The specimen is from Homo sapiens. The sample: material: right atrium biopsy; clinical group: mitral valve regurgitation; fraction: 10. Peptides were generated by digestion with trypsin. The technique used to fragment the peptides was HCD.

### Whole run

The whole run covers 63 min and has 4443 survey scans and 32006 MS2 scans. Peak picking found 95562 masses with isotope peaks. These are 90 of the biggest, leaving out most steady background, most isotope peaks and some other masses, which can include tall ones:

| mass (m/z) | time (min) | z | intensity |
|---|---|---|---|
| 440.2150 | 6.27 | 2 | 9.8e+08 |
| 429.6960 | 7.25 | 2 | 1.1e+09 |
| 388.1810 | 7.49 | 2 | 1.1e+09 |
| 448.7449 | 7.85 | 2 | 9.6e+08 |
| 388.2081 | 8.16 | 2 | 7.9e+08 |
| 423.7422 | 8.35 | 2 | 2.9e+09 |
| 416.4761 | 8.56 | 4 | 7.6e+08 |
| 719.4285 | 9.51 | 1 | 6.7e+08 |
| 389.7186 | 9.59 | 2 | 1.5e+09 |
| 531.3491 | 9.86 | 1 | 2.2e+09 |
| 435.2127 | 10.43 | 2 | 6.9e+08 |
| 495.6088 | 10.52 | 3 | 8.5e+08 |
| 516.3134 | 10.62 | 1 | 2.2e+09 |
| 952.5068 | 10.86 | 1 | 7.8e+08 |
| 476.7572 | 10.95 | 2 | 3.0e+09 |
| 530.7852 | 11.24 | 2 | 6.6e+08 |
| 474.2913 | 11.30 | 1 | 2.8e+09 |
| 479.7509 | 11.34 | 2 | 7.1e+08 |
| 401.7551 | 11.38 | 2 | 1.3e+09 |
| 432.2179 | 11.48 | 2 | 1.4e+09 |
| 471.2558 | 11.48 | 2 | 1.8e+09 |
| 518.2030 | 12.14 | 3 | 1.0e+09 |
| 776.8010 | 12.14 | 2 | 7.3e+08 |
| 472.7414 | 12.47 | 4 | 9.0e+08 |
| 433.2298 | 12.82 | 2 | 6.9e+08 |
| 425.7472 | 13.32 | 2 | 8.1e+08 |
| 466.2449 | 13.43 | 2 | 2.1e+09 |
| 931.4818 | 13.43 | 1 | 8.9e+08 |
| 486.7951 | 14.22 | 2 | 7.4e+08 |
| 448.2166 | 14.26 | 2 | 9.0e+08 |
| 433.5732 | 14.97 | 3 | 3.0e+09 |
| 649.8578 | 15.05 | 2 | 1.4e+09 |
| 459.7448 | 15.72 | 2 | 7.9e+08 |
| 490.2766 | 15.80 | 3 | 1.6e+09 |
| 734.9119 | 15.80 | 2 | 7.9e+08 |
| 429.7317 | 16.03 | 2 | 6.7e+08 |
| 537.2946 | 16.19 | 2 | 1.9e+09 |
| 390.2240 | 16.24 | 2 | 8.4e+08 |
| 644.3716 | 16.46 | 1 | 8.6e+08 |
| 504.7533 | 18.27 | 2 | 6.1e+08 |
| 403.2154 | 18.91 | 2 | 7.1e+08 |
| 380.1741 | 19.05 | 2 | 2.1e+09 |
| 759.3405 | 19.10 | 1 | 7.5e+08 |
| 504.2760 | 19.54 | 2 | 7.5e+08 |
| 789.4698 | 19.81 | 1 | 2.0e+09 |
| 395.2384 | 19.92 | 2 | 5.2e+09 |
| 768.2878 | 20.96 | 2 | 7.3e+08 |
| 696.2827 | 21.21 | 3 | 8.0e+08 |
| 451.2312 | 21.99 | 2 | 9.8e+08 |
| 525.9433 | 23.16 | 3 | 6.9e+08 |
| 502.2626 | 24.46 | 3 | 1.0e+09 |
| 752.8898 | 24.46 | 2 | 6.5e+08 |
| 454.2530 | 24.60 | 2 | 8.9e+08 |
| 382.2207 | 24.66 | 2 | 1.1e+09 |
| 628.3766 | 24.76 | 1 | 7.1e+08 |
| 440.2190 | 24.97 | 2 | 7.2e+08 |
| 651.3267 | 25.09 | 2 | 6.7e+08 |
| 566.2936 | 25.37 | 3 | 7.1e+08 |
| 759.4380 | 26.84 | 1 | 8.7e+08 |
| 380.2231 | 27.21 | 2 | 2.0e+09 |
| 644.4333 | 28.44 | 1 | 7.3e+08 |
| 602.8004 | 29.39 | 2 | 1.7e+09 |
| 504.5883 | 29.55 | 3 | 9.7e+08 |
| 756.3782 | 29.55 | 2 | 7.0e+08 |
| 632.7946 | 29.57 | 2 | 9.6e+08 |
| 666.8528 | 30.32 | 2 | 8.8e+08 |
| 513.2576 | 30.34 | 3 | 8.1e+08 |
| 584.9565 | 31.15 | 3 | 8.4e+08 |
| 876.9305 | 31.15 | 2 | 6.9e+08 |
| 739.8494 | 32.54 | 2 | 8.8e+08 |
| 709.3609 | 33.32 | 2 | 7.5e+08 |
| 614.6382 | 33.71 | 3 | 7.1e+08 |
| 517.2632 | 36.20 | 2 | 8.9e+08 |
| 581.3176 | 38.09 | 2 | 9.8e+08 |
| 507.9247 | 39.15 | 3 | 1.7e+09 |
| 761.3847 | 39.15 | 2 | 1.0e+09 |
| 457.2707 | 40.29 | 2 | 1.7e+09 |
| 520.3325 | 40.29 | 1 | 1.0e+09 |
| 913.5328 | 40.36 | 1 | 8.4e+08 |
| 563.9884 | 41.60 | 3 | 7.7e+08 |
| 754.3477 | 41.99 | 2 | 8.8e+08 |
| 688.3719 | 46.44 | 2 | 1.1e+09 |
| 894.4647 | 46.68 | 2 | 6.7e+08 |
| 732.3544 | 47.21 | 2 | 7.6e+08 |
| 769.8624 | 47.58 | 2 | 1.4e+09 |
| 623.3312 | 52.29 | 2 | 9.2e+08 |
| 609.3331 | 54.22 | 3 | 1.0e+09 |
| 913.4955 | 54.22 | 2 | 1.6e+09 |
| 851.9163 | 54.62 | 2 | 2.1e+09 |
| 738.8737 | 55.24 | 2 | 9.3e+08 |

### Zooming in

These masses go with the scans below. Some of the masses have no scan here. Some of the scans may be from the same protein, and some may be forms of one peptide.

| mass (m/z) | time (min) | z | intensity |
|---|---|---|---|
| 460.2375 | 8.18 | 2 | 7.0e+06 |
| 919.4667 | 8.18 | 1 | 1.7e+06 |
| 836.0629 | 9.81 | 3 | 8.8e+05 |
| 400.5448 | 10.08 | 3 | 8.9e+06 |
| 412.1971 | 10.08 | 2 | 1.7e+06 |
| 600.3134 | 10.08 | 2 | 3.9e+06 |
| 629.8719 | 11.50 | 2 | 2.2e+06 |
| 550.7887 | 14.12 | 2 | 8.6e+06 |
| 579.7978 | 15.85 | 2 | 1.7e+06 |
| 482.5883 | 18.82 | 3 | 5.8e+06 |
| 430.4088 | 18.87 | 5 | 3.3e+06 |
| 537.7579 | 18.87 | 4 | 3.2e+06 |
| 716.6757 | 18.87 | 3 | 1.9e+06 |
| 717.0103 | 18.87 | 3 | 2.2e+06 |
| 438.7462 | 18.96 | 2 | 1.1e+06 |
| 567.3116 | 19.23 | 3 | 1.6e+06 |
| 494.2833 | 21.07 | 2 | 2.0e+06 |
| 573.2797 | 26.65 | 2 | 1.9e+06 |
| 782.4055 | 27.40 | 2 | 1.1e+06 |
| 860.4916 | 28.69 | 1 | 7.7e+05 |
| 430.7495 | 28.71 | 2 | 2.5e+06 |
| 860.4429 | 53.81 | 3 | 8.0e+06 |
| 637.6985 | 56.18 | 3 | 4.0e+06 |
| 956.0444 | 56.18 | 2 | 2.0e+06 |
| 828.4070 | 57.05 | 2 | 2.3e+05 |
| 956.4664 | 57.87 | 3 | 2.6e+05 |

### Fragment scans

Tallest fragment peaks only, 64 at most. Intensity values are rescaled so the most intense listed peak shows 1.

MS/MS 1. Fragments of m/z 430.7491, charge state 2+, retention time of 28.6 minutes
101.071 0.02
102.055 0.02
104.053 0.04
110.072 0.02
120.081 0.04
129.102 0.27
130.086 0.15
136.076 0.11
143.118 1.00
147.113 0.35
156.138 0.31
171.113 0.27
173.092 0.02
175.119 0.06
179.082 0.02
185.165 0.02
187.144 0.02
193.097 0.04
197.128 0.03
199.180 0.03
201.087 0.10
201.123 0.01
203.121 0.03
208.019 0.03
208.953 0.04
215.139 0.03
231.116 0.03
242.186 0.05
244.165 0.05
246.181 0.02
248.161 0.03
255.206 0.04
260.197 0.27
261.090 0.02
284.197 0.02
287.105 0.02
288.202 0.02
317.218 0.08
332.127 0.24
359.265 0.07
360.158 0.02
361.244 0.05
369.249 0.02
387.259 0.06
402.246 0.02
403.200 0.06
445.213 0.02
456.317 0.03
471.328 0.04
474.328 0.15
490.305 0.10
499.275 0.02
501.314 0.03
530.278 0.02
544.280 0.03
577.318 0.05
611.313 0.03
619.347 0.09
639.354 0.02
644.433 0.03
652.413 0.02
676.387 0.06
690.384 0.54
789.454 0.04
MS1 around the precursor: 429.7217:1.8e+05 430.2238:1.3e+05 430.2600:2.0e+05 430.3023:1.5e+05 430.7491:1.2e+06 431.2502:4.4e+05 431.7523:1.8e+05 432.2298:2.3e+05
Leading candidate: AVAEMVLK
Assignment confidence: very strong
From: FAD-dependent oxidoreductase domain-containing protein 1 (FOXRED1, Q96CU9)
What each peak is:
- imm(E), 102.055
- imm(M), 104.053
- y1-18, 129.102
- y1-17, 130.086
- a2, 143.118
- y1, 147.113
- b2, 171.113
- internal-AE-28, 173.092
- internal-AE, 201.087
- internal-MV-28, 203.121
- internal-MV, 231.116
- y2-18, 242.186
- y2, 260.197
- internal-EM, 261.090
- internal-AEM, 332.127
- y3, 359.265
- internal-EMV, 360.158
- y4, 490.305
- y5, 619.347
- y6, 690.384
- y7, 789.454

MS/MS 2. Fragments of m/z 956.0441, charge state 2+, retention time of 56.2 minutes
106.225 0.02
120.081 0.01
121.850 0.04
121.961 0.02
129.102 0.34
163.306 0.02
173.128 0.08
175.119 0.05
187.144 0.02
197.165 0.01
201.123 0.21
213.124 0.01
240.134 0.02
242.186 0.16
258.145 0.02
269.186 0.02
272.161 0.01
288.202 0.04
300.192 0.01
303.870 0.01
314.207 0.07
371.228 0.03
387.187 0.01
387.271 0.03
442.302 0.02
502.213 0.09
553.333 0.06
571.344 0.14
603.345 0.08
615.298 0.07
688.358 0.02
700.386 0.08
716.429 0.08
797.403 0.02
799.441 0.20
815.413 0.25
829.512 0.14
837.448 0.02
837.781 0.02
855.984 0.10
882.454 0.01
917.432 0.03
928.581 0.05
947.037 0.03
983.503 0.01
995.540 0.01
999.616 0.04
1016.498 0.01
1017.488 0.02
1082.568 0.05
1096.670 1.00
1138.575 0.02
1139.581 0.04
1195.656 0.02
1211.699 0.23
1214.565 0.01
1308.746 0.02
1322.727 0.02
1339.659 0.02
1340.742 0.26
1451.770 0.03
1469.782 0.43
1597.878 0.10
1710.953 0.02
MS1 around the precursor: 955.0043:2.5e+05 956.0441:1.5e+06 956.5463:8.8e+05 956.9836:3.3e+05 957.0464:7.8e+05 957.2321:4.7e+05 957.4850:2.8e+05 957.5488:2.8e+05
Leading candidate: SLLKEEDPAVLISEVLR
Assignment confidence: very strong
From: Mitochondrial fission regulator 1-like (MTFR1L, Q9H019)
What each peak is:
- a2, 173.128
- y1, 175.119
- b2, 201.123
- internal-KE-18, 240.134
- internal-LK, 242.186
- internal-KE, 258.145
- y2, 288.202
- b3, 314.207
- internal-LKE, 371.228
- internal-KEE, 387.187
- y3, 387.271
- b4, 442.302
- internal-KEED, 502.213
- b5-18, 553.333
- b5, 571.344
- y5, 603.345
- b6, 700.386
- y6, 716.429
- b7-18, 797.403
- y14^2, 799.441
- b7, 815.413
- y7, 829.512
- y15^2, 855.984
- y8, 928.581
- precursor-18^2, 947.037
- b9, 983.503
- y9, 999.616
- b10, 1082.568
- y10, 1096.670
- b11, 1195.656
- y11, 1211.699
- b12, 1308.746
- y12-18, 1322.727
- y12, 1340.742
- y13-18, 1451.770
- y13, 1469.782
- y14, 1597.878
- y15, 1710.953

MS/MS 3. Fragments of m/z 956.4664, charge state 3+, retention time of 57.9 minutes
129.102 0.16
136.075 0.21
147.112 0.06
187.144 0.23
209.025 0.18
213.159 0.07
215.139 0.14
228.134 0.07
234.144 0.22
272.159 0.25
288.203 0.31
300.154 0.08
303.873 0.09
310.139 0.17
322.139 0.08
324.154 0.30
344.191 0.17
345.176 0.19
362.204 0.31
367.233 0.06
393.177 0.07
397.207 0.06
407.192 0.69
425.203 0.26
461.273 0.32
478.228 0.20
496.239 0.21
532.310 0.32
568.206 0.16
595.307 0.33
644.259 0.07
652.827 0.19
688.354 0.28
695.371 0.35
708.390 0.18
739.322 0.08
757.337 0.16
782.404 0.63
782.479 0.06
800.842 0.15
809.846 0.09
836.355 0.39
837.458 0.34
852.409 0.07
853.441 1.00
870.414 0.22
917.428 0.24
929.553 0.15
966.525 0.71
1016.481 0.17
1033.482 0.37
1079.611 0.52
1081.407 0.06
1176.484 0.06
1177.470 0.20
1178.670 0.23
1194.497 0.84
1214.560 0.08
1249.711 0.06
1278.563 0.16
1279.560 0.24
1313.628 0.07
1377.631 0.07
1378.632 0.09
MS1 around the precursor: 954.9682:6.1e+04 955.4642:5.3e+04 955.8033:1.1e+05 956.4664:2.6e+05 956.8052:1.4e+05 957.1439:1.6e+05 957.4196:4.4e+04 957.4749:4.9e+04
Leading candidate: not identified

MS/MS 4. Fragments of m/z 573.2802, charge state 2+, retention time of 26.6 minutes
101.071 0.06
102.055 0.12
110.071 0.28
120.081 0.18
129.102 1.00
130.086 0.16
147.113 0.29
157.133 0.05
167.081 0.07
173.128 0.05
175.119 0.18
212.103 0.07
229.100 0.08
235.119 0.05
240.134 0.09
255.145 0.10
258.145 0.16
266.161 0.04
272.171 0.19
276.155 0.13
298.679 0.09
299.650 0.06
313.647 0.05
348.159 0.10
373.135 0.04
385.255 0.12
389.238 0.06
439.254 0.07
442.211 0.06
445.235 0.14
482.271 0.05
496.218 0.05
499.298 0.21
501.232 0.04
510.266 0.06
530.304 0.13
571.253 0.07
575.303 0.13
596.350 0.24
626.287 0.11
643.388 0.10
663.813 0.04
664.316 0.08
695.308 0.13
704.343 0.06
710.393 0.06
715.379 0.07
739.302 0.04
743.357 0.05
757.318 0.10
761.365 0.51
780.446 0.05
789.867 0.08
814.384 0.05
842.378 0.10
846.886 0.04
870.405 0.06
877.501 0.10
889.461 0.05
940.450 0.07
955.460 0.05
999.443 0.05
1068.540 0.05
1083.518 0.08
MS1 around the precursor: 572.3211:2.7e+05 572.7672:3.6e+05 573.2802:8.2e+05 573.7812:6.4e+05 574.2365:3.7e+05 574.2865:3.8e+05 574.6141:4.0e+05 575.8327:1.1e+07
Leading candidate: C[Pyro-carbamidomethyl]LKGEGEIEK
Assignment confidence: moderate
From: Early endosome antigen 1 (EEA1, Q15075), if the peptide is right
What each peak is:
- imm(E), 102.055
- y1-18, 129.102
- y1-17, 130.086
- y1, 147.113
- a2, 229.100
- y2-18, 258.145
- y2, 276.155
- internal-GEGE, 373.135
- y3, 389.238
- b4, 442.211
- y8^2, 445.235
- b5, 571.253
- y5, 575.303
- y6, 704.343
- b7-18, 739.302
- y7-18, 743.357
- b7, 757.318
- y7, 761.365
- b8, 870.405
- y8, 889.461
- b9, 999.443

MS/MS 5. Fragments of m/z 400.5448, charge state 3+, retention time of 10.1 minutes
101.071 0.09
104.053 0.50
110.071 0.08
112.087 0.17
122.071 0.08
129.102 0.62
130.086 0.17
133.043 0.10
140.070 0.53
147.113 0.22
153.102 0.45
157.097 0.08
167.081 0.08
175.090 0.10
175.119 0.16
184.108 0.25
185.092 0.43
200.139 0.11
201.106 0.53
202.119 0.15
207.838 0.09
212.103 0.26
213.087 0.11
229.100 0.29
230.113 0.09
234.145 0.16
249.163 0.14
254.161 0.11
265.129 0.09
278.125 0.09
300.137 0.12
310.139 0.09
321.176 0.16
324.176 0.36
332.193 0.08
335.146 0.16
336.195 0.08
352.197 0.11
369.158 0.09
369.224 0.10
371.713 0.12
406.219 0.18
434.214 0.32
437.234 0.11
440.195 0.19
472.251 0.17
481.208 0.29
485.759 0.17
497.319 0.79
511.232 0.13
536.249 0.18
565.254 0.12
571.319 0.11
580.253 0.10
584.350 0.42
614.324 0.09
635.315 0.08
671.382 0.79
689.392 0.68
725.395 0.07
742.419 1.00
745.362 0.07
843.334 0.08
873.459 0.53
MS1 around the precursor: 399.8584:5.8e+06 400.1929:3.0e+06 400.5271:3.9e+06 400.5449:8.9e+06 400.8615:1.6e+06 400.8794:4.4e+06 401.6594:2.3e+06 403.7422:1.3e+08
Leading candidate: QTPMASSPRPK
Assignment confidence: very strong
From: Heterochromatin protein 1-binding protein 3 (HP1BP3, Q5SSJ5)
What each peak is:
- a1, 101.071
- imm(M), 104.053
- imm(R-17), 112.087
- y1-18, 129.102
- y1-17, 130.086
- y1, 147.113
- internal-SP-28, 157.097
- internal-SP-18, 167.081
- internal-SP, 185.092
- internal-PM-28, 201.106
- a2, 202.119
- b2-18, 212.103
- b2-17, 213.087
- internal-PM, 229.100
- b2, 230.113
- y4^2, 249.163
- internal-PR, 254.161
- internal-PMA, 300.137
- b3-17, 310.139
- y9^3, 324.176
- y6^2, 336.195
- y7^2, 371.713
- y8^2, 437.234
- b4-18, 440.195
- y9^2, 485.759
- y4, 497.319
- b5-18, 511.232
- y5, 584.350
- y6, 671.382
- y7-17, 725.395
- y7, 742.419
- y8, 873.459

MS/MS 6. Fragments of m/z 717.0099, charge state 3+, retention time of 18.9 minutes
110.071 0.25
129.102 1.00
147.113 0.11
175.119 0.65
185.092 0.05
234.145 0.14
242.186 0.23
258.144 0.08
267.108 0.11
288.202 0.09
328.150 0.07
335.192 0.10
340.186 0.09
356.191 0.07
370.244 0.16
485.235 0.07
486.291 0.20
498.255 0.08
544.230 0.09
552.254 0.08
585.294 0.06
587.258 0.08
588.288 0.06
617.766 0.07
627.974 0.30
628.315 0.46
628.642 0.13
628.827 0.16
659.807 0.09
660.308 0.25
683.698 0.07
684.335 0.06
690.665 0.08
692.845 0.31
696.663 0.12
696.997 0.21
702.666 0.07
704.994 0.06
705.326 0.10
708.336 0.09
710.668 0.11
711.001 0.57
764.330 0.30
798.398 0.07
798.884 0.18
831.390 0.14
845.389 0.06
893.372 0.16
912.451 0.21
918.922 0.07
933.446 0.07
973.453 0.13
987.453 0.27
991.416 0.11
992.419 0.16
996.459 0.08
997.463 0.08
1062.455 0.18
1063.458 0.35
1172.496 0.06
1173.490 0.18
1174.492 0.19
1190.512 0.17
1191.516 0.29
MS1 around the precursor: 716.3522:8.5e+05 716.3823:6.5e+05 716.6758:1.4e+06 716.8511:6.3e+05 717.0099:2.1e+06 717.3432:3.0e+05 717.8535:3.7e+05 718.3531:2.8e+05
Leading candidate: HEERPDEHGFVAREFHR with an M+1 precursor
Assignment confidence: very strong
From: Heat shock protein beta-6 (HSPB6, O14558)
What each peak is:
- imm(H), 110.071
- y1, 175.119
- b2, 267.108
- b9^2, 544.230
- b4, 552.254
- y4, 588.288
- b10^2, 617.766
- y15^3, 627.974
- y11-17^2, 684.335
- y11^2, 692.845
- precursor-18^3, 710.668
- precursor-17^3, 711.001
- b6, 764.330
- y6-17, 798.398
- y13^2, 798.884
- b14^2, 845.389
- b7, 893.372
- b15^2, 918.922
- b16^2, 987.453
- y16-17^2, 997.463

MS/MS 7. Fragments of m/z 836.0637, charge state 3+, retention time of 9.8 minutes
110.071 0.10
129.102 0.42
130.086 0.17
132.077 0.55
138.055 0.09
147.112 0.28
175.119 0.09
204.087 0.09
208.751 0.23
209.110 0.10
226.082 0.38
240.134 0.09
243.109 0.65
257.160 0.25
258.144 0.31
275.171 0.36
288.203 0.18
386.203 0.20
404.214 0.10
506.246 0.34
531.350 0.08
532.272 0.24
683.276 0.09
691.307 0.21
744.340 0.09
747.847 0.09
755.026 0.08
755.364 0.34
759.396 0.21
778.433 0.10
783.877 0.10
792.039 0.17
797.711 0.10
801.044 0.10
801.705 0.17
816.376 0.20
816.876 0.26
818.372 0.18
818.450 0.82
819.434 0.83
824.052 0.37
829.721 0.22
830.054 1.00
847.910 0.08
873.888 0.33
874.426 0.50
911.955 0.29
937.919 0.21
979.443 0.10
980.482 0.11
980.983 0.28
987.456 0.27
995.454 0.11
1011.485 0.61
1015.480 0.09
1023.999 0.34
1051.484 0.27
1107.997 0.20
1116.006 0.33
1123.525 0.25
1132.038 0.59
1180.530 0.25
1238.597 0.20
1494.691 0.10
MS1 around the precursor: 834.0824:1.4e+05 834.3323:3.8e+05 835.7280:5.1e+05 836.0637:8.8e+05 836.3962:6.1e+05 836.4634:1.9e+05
Leading candidate: NQSESHKQAQENLHDQVQEQK with an M+1 precursor
Assignment confidence: very strong
From: Early endosome antigen 1 (EEA1, Q15075)
What each peak is:
- imm(H), 110.071
- y1-18, 129.102
- y1-17, 130.086
- y1, 147.112
- b2-17, 226.082
- b2, 243.109
- y2-18, 257.160
- y2-17, 258.144
- y2, 275.171
- y3-18, 386.203
- y3, 404.214
- y8^2, 506.246
- y4, 532.272
- b6, 683.276
- b12^2, 691.307
- b13^2, 747.847
- y19^3, 755.026
- y19^3+i, 755.364
- y6, 759.396
- y13^2, 783.877
- y20^3, 797.711
- b14^2, 816.376
- b14^2+i, 816.876
- precursor-18^3, 829.721
- precursor-17^3, 830.054
- y14^2, 847.910
- b15^2, 873.888
- y7, 874.426
- y15^2, 911.955
- b16^2, 937.919
- y16^2, 980.482
- y16^2+i, 980.983
- b17^2, 987.456
- y8, 1011.485
- y17-17^2, 1015.480
- y17^2, 1023.999
- b18^2, 1051.484
- b19^2, 1116.006
- y19-17^2, 1123.525
- y19^2, 1132.038
- b13, 1494.691

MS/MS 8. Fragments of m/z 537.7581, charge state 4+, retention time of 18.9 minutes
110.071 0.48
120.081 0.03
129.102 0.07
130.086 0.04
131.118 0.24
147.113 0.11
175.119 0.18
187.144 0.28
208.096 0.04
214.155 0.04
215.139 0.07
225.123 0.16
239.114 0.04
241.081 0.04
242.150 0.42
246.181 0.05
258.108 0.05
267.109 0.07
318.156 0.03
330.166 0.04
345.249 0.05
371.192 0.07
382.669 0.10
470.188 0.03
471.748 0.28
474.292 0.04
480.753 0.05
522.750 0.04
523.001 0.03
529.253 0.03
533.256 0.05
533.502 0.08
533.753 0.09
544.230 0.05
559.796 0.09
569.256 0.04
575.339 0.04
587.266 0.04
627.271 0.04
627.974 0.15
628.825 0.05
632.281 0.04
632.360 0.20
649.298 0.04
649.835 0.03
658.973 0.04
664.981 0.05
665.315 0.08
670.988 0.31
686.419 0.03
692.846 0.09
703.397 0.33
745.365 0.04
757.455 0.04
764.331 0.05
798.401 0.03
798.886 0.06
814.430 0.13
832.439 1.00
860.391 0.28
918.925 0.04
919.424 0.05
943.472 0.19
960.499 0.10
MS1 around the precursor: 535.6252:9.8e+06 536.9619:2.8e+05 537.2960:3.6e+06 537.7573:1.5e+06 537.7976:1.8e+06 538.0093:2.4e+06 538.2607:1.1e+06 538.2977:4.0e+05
Leading candidate: HEERPDEHGFVAREFHR
Assignment confidence: very strong
From: Heat shock protein beta-6 (HSPB6, O14558)
What each peak is:
- imm(H), 110.071
- imm(F), 120.081
- y1, 175.119
- a2, 239.114
- b2, 267.109
- b6^2, 382.669
- precursor-18^4, 533.256
- precursor-17^4, 533.502
- precursor-17^4+i, 533.753
- b9^2, 544.230
- y9^2, 559.796
- y15^3, 627.974
- b5-17, 632.281
- b5, 649.298
- y16^3, 670.988
- y11^2, 692.846
- b6, 764.331
- y6-17, 798.401
- y13^2, 798.886
- b15^2, 918.925
- b15^2+i, 919.424
Probably mixed in: IQEAGTEVVK (2+), giving y1 147.113, b2 242.150, y2 246.181, y3 345.249, b3 371.192, y4 474.292, y5 575.339, y6 632.360, y7 703.397, y8 832.439, y9 960.499

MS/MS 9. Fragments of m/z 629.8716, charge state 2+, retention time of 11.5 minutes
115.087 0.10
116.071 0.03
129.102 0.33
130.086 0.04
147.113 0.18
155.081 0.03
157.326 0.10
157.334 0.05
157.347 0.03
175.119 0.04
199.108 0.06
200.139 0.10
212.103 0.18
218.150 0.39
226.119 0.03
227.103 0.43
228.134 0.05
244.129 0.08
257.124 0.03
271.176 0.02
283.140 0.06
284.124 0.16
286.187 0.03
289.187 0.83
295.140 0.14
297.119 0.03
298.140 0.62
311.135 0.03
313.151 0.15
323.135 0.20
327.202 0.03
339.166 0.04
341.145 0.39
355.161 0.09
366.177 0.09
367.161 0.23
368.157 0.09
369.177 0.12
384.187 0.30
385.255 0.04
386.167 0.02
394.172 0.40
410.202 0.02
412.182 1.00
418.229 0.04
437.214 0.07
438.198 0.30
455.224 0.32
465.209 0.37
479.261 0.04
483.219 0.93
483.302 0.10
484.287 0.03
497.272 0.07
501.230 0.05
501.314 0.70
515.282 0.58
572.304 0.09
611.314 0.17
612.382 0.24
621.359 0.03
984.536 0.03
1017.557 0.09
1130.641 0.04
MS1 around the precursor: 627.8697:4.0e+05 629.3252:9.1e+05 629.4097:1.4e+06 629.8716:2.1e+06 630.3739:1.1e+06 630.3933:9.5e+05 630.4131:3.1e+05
Leading candidate: KIEQELTAAKK
Assignment confidence: moderate
Alternative assignments: VRLDRLSEAAK with an M+1 precursor, very weak
Another sequence also explains some of the peaks.
From: Charged multivesicular body protein 4b (CHMP4B, Q9H444), if the peptide is right
What each peak is, taking the likeliest candidate:
- y1-18, 129.102
- y1-17, 130.086
- y1, 147.113
- b5-17, 611.314
- precursor-17^2, 621.359
- b9, 984.536
- y9, 1017.557
- y10, 1130.641

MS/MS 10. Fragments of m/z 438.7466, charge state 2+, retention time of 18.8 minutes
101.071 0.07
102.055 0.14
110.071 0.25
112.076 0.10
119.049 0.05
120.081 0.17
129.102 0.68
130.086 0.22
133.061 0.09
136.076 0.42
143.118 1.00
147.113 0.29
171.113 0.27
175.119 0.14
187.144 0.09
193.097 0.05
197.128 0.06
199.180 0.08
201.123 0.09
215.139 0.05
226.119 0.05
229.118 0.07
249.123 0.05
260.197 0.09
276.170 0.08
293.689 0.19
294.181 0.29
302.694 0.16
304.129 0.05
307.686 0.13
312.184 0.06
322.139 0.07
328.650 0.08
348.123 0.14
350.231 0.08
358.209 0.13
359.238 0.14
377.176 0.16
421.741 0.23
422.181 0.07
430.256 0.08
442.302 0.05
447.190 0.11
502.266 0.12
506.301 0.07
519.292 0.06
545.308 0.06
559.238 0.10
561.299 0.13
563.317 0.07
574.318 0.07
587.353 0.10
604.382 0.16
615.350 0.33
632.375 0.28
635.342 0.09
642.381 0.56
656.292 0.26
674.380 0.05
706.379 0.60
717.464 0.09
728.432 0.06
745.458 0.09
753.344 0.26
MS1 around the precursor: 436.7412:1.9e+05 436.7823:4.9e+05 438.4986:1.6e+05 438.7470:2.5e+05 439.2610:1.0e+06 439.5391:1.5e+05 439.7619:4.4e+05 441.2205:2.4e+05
Against scan 1, this peptide measures about 16.00 Da heavier. Shared peaks include scan 1's b2, y1 and y2. Moved by the same mass: that scan's y4 to 506.301, y5 to 635.342, y6 to 706.379.
Leading candidate: AVAEM[Oxidation]VLK
Assignment confidence: strong
From: FAD-dependent oxidoreductase domain-containing protein 1 (FOXRED1, Q96CU9)
What each peak is:
- imm(E), 102.055
- y1-18, 129.102
- y1-17, 130.086
- a2, 143.118
- y1, 147.113
- b2, 171.113
- y2, 260.197
- internal-AEM[Oxidation], 348.123
- y4-64, 442.302
- internal-VAEM[Oxidation], 447.190
- y4, 506.301
- y5, 635.342
- y6-64, 642.381
- y6, 706.379

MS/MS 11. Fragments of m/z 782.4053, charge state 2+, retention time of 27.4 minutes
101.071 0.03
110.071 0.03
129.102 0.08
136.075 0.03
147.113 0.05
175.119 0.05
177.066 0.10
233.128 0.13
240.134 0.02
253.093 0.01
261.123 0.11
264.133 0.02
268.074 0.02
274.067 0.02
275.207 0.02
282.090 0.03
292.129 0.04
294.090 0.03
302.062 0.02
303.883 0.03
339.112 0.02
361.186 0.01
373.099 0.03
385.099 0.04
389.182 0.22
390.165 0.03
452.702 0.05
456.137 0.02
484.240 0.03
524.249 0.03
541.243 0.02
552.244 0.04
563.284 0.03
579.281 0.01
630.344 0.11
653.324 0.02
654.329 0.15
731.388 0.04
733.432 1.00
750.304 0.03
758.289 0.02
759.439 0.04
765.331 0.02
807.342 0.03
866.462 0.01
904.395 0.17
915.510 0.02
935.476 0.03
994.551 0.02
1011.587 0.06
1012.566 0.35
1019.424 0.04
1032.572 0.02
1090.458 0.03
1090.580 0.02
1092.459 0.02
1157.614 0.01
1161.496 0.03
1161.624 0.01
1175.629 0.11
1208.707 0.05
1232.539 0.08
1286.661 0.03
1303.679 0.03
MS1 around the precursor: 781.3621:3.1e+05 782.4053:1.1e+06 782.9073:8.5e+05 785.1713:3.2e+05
Leading candidate: PYQYPALTPEQ[Deamidated]KK
Assignment confidence: strong
From: Fructose-bisphosphate aldolase A (ALDOA, P04075)
What each peak is:
- imm(Q), 101.071
- y1-18, 129.102
- imm(Y), 136.075
- y1, 147.113
- a2, 233.128
- b2, 261.123
- y2, 275.207
- a3, 361.186
- b3, 389.182
- internal-PEQ[Deamidated]K, 484.240
- a4, 524.249
- b4, 552.244
- y5, 630.344
- y6, 731.388
- y8, 915.510
- y9-18, 994.551
- y9, 1012.566
- y10-18, 1157.614
- y10, 1175.629
- y11-17, 1286.661
- y11, 1303.679

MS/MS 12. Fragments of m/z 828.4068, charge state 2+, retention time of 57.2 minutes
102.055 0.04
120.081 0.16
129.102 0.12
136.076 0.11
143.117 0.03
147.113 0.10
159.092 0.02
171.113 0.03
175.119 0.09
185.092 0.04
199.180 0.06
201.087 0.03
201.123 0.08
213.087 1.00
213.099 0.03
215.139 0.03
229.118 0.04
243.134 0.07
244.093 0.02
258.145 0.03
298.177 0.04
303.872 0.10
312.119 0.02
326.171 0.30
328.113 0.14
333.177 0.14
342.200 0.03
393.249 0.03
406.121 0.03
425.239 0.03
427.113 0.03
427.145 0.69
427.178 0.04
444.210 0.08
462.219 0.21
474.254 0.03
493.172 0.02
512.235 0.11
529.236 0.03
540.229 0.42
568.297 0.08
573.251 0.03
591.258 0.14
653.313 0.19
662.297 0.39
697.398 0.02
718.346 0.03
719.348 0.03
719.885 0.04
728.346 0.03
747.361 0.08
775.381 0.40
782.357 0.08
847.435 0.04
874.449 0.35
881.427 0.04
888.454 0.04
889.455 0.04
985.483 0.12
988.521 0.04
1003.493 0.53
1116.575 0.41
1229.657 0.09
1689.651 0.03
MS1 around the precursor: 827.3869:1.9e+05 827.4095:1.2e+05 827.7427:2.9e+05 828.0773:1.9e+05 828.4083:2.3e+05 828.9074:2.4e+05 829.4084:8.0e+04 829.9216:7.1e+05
Leading candidate: [Acetyl]-GDPDLLEVLAEEGEK
Assignment confidence: very strong
From: Anoctamin-5 (ANO5, Q75V66)
What each peak is:
- imm(E), 102.055
- y1-18, 129.102
- y1, 147.113
- internal-DP-28, 185.092
- internal-AE, 201.087
- internal-DL-28, 201.123
- internal-DP, 213.087
- internal-LE-28, 215.139
- internal-DL, 229.118
- internal-LE, 243.134
- y2-18, 258.145
- b3, 312.119
- internal-PDL, 326.171
- internal-DPD, 328.113
- y3, 333.177
- internal-DLL, 342.200
- b4, 427.145
- y4-18, 444.210
- y4, 462.219
- a5, 512.235
- b5, 540.229
- internal-PDLLE, 568.297
- y5-18, 573.251
- y5, 591.258
- b6, 653.313
- y6, 662.297
- y7, 775.381
- b7, 782.357
- y8, 874.449
- b8, 881.427
- y9-18, 985.483
- y9, 1003.493
- y10, 1116.575
- y11, 1229.657

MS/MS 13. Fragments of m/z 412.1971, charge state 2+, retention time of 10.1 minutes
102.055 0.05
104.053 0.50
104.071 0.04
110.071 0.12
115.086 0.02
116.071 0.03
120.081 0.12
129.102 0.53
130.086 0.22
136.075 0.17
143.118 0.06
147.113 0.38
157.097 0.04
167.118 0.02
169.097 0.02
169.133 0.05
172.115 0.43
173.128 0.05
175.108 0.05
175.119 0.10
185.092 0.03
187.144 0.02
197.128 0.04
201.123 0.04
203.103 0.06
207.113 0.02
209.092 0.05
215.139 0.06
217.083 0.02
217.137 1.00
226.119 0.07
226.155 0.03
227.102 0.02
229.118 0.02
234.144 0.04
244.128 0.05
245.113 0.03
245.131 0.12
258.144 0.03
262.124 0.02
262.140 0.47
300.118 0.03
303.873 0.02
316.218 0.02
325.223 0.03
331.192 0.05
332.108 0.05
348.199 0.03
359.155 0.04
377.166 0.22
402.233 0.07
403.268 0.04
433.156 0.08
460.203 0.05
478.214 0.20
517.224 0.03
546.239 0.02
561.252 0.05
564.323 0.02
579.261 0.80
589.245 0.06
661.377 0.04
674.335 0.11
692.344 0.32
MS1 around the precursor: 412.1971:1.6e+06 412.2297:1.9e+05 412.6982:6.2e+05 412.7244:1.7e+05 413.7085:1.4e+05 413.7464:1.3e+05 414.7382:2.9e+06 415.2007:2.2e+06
Leading candidate: MLTTDDK
Assignment confidence: very strong
From: FAD-dependent oxidoreductase domain-containing protein 1 (FOXRED1, Q96CU9)
What each peak is:
- imm(M), 104.053
- y1-18, 129.102
- y1-17, 130.086
- y1, 147.113
- internal-TT-28, 175.108
- internal-TT-18, 185.092
- internal-LT-28, 187.144
- internal-LT-18, 197.128
- internal-TT, 203.103
- internal-LT, 215.139
- internal-TD, 217.083
- a2, 217.137
- y2-18, 244.128
- y2-17, 245.113
- b2, 245.131
- y2, 262.140
- internal-TDD, 332.108
- y3-18, 359.155
- y3, 377.166
- internal-TTDD, 433.156
- y4-18, 460.203
- y4, 478.214
- y5-18, 561.252
- y5, 579.261
- y6-18, 674.335
- y6, 692.344

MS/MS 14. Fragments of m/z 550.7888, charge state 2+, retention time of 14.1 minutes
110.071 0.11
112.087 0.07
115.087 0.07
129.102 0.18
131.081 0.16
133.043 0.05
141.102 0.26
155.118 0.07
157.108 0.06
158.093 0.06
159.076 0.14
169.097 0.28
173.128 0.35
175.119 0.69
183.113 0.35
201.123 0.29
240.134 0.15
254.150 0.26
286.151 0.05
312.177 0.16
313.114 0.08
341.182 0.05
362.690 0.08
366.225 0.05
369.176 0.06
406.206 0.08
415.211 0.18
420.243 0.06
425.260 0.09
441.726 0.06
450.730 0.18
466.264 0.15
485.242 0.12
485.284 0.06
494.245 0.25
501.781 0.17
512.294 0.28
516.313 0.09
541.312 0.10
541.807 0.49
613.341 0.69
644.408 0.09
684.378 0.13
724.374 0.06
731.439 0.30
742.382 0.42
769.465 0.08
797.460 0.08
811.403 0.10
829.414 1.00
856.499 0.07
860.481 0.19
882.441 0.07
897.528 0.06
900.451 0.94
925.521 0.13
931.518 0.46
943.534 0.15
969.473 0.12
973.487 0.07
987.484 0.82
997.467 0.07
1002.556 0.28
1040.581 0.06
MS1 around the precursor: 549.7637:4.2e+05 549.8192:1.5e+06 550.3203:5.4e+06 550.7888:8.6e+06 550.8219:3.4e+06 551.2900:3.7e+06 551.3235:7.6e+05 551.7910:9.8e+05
Leading candidate: LSASETSLHR
Assignment confidence: very strong
From: Early endosome antigen 1 (EEA1, Q15075)
What each peak is:
- imm(H), 110.071
- imm(R-17), 112.087
- internal-SA-28, 131.081
- y1-18, 157.108
- y1-17, 158.093
- internal-SA, 159.076
- a2, 173.128
- y1, 175.119
- b2-18, 183.113
- b2, 201.123
- b3-18, 254.150
- y2, 312.177
- b4-18, 341.182
- y6-18^2, 362.690
- y7-18^2, 406.206
- y7^2, 415.211
- y3, 425.260
- y8-18^2, 441.726
- y8^2, 450.730
- y9-18^2, 485.242
- y9^2, 494.245
- y4, 512.294
- y5, 613.341
- y6-18, 724.374
- y6, 742.382
- y7-18, 811.403
- y7, 829.414
- y8-18, 882.441
- y8, 900.451
- y9-18, 969.473
- y9, 987.484
Probably mixed in: RSLQAQLQR (2+), giving b4 485.284, b6 684.378, b7 797.460, y7 856.499, b8 925.521, y8 943.534

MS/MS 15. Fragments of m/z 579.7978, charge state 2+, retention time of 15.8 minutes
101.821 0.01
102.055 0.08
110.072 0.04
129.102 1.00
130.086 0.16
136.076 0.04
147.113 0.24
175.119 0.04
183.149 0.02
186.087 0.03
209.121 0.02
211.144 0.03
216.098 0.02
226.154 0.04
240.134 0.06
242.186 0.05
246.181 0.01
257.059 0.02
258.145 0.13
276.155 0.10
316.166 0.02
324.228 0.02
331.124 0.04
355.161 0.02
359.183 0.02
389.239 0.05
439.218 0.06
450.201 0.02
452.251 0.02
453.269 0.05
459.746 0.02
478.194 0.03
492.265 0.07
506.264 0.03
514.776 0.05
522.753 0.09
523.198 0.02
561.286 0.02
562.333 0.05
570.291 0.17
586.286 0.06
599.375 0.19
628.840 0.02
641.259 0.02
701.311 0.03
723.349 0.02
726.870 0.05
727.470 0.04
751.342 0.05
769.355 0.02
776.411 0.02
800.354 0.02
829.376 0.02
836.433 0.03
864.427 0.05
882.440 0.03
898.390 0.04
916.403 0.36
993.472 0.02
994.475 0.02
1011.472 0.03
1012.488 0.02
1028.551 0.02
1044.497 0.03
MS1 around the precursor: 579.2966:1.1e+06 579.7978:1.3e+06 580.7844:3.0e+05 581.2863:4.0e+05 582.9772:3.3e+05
Leading candidate: IKSQDFYEK with an M+1 precursor
Assignment confidence: very strong
From: NADH dehydrogenase [ubiquinone] 1 alpha subcomplex assembly factor 2 (NDUFAF2, Q8N183)
What each peak is:
- imm(E), 102.055
- y1-18, 129.102
- y1-17, 130.086
- imm(Y), 136.076
- y1, 147.113
- internal-SQ, 216.098
- b2, 242.186
- y2-18, 258.145
- y2, 276.155
- internal-SQD, 331.124
- y3, 439.218
- internal-SQDF, 478.194
- y8^2, 522.753
- precursor-18^2, 570.291
- y4, 586.286
- y5, 701.311
- y6, 829.376
- b7-18, 864.427
- b7, 882.440
- y7-18, 898.390
- y7, 916.403
- b8-18, 993.472
- b8-18+i, 994.475
- b8, 1011.472
- y8, 1044.497

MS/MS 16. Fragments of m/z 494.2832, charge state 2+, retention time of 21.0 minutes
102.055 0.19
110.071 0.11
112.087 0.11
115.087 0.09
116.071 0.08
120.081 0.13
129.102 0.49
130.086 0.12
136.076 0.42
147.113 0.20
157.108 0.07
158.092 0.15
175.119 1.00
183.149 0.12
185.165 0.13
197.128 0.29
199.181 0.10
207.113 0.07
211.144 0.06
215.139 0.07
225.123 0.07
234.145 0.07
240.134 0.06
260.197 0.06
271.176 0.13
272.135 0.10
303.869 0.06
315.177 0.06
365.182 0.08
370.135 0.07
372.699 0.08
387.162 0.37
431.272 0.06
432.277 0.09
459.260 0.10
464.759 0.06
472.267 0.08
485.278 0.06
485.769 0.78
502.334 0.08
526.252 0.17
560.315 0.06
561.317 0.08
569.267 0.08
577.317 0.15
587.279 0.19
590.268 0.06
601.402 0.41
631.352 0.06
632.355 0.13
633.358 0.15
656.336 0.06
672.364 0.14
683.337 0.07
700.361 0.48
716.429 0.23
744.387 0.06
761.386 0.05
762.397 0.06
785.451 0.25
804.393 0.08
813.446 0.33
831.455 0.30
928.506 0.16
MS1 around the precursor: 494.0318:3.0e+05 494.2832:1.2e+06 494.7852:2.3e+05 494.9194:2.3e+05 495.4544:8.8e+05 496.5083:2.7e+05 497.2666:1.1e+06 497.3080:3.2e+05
Leading candidate: RDDVTLLR
Assignment confidence: very strong
From: Early endosome antigen 1 (EEA1, Q15075)
What each peak is:
- imm(R-17), 112.087
- y1-18, 157.108
- y1-17, 158.092
- y1, 175.119
- internal-TL-18, 197.128
- internal-TL, 215.139
- y2-17, 271.176
- b2, 272.135
- b3-17, 370.135
- b3, 387.162
- precursor-18^2, 485.278
- precursor-17^2, 485.769
- y4, 502.334
- b5-18, 569.267
- b5, 587.279
- y5, 601.402
- a6, 672.364
- b6-17, 683.337
- b6, 700.361
- y6, 716.429
- a7, 785.451
- b7, 813.446
- y7, 831.455

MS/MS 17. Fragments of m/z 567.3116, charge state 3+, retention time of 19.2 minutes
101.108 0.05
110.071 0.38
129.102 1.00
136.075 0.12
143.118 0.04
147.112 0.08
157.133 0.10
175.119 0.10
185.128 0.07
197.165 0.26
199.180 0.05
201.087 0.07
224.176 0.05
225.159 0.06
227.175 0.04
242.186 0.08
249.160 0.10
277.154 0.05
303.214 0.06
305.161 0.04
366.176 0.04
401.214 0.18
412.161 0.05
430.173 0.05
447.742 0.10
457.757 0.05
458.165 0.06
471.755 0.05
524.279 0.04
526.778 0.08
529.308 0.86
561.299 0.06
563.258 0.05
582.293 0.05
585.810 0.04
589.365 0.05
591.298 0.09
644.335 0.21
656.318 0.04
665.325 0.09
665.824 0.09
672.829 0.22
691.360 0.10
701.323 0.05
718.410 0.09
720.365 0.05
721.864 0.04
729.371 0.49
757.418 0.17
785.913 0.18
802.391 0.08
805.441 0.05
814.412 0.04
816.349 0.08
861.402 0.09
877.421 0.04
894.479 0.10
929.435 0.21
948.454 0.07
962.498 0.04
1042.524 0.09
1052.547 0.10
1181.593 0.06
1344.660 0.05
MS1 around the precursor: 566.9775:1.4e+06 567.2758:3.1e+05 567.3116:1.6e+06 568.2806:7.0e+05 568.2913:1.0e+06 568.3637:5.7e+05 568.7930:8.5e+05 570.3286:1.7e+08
Leading candidate: KILYEGTHLDPERK with an M+1 precursor
Assignment confidence: very strong
From: Cytochrome c oxidase assembly protein COX20, mitochondrial (COX20, Q5RI15)
What each peak is:
- a1, 101.108
- imm(H), 110.071
- y1-18, 129.102
- imm(Y), 136.075
- y1, 147.112
- internal-IL-28, 199.180
- b2-18, 224.176
- b2-17, 225.159
- internal-IL, 227.175
- b2, 242.186
- internal-LY-28, 249.160
- internal-LY, 277.154
- y2, 303.214
- internal-HLD, 366.176
- y7^2, 447.742
- b8^2, 471.755
- y13^3, 524.279
- y9^2, 526.778
- y4, 529.308
- precursor-17^3, 561.299
- y10-18^2, 582.293
- b10^2, 585.810
- y10^2, 591.298
- y5, 644.335
- y11^2, 672.829
- y12-18^2, 720.365
- y12^2, 729.371
- y6, 757.418
- y13^2, 785.913
- b7, 805.441
- y7, 894.479
- y9, 1052.547
- y10, 1181.593
- y11, 1344.660

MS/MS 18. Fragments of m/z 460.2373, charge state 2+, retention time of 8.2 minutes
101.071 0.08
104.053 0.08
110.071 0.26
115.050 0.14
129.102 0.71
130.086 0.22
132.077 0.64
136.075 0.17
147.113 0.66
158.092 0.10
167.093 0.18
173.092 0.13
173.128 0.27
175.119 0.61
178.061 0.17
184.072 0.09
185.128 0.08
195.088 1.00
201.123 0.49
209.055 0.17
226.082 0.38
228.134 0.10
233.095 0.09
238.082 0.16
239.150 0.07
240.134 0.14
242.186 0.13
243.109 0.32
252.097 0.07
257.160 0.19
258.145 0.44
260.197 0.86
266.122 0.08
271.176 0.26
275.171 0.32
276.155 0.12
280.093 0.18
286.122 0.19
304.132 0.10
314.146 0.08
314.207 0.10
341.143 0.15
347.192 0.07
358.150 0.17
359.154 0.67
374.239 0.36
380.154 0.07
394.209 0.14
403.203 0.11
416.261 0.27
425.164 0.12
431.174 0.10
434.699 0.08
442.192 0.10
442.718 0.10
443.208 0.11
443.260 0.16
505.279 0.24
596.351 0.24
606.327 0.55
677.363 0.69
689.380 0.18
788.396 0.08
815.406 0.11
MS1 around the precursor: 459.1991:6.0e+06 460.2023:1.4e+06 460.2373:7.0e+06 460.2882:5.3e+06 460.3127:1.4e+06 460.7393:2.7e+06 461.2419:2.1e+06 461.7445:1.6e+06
Leading candidate: NQATMVQK
Assignment confidence: very strong
From: Diacylglycerol kinase zeta (DGKZ, Q13574)
What each peak is:
- imm(Q), 101.071
- imm(M), 104.053
- y1-18, 129.102
- y1-17, 130.086
- y1, 147.113
- b2-17, 226.082
- b2, 243.109
- y2-18, 257.160
- y2-17, 258.145
- y2, 275.171
- internal-ATM-18, 286.122
- internal-ATM, 304.132
- b3, 314.146
- y3, 374.239
- y7-18^2, 394.209
- internal-ATMV, 403.203
- y4, 505.279
- y5, 606.327
- y6, 677.363
- y7-17, 788.396

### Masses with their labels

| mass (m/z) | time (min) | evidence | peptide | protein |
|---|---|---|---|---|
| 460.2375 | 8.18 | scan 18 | NQATMVQK | DGKZ |
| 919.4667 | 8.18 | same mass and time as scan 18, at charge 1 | NQATMVQK | DGKZ |
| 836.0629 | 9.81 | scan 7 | NQSESHKQAQENLHDQVQEQK with an M+1 precursor | EEA1 |
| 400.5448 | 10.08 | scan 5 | QTPMASSPRPK | HP1BP3 |
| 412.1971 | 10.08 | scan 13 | MLTTDDK | FOXRED1 |
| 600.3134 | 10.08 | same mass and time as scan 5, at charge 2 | QTPMASSPRPK | HP1BP3 |
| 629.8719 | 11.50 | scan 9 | KIEQELTAAKK (uncertain) | CHMP4B, if the peptide is right |
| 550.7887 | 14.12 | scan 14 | LSASETSLHR | EEA1 |
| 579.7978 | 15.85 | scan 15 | IKSQDFYEK with an M+1 precursor | NDUFAF2 |
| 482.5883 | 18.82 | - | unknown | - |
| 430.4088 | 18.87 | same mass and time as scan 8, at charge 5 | HEERPDEHGFVAREFHR | HSPB6 |
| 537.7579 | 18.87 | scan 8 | HEERPDEHGFVAREFHR | HSPB6 |
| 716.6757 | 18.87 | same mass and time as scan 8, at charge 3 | HEERPDEHGFVAREFHR | HSPB6 |
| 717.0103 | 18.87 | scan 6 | HEERPDEHGFVAREFHR with an M+1 precursor | HSPB6 |
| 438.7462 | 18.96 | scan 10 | AVAEM[Oxidation]VLK | FOXRED1 |
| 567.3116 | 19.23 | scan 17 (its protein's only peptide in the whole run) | KILYEGTHLDPERK with an M+1 precursor | COX20 (rests on one peptide) |
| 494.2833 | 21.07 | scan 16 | RDDVTLLR | EEA1 |
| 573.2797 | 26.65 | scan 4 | C[Pyro-carbamidomethyl]LKGEGEIEK (uncertain) | EEA1, if the peptide is right |
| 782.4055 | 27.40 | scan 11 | PYQYPALTPEQ[Deamidated]KK | ALDOA |
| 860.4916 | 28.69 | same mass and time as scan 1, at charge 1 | AVAEMVLK | FOXRED1 |
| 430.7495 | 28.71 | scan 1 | AVAEMVLK | FOXRED1 |
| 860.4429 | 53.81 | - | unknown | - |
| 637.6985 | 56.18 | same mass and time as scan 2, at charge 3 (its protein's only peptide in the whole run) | SLLKEEDPAVLISEVLR | MTFR1L (rests on one peptide) |
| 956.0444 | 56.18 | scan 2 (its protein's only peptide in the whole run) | SLLKEEDPAVLISEVLR | MTFR1L (rests on one peptide) |
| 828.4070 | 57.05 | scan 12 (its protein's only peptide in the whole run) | [Acetyl]-GDPDLLEVLAEEGEK | ANO5 (rests on one peptide) |
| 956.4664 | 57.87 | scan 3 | unknown | - |

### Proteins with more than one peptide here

- Scans 1, 10 and 13: 2 peptides of FAD-dependent oxidoreductase domain-containing protein 1 (FOXRED1, Q96CU9). These scans cover residues 253-259 and 451-458 of its 486 residues.
- Scans 7, 14 and 16: 3 peptides of Early endosome antigen 1 (EEA1, Q15075). These scans cover residues 82-89, 353-362 and 586-606 of its 1411 residues. Scan 4 may belong here too.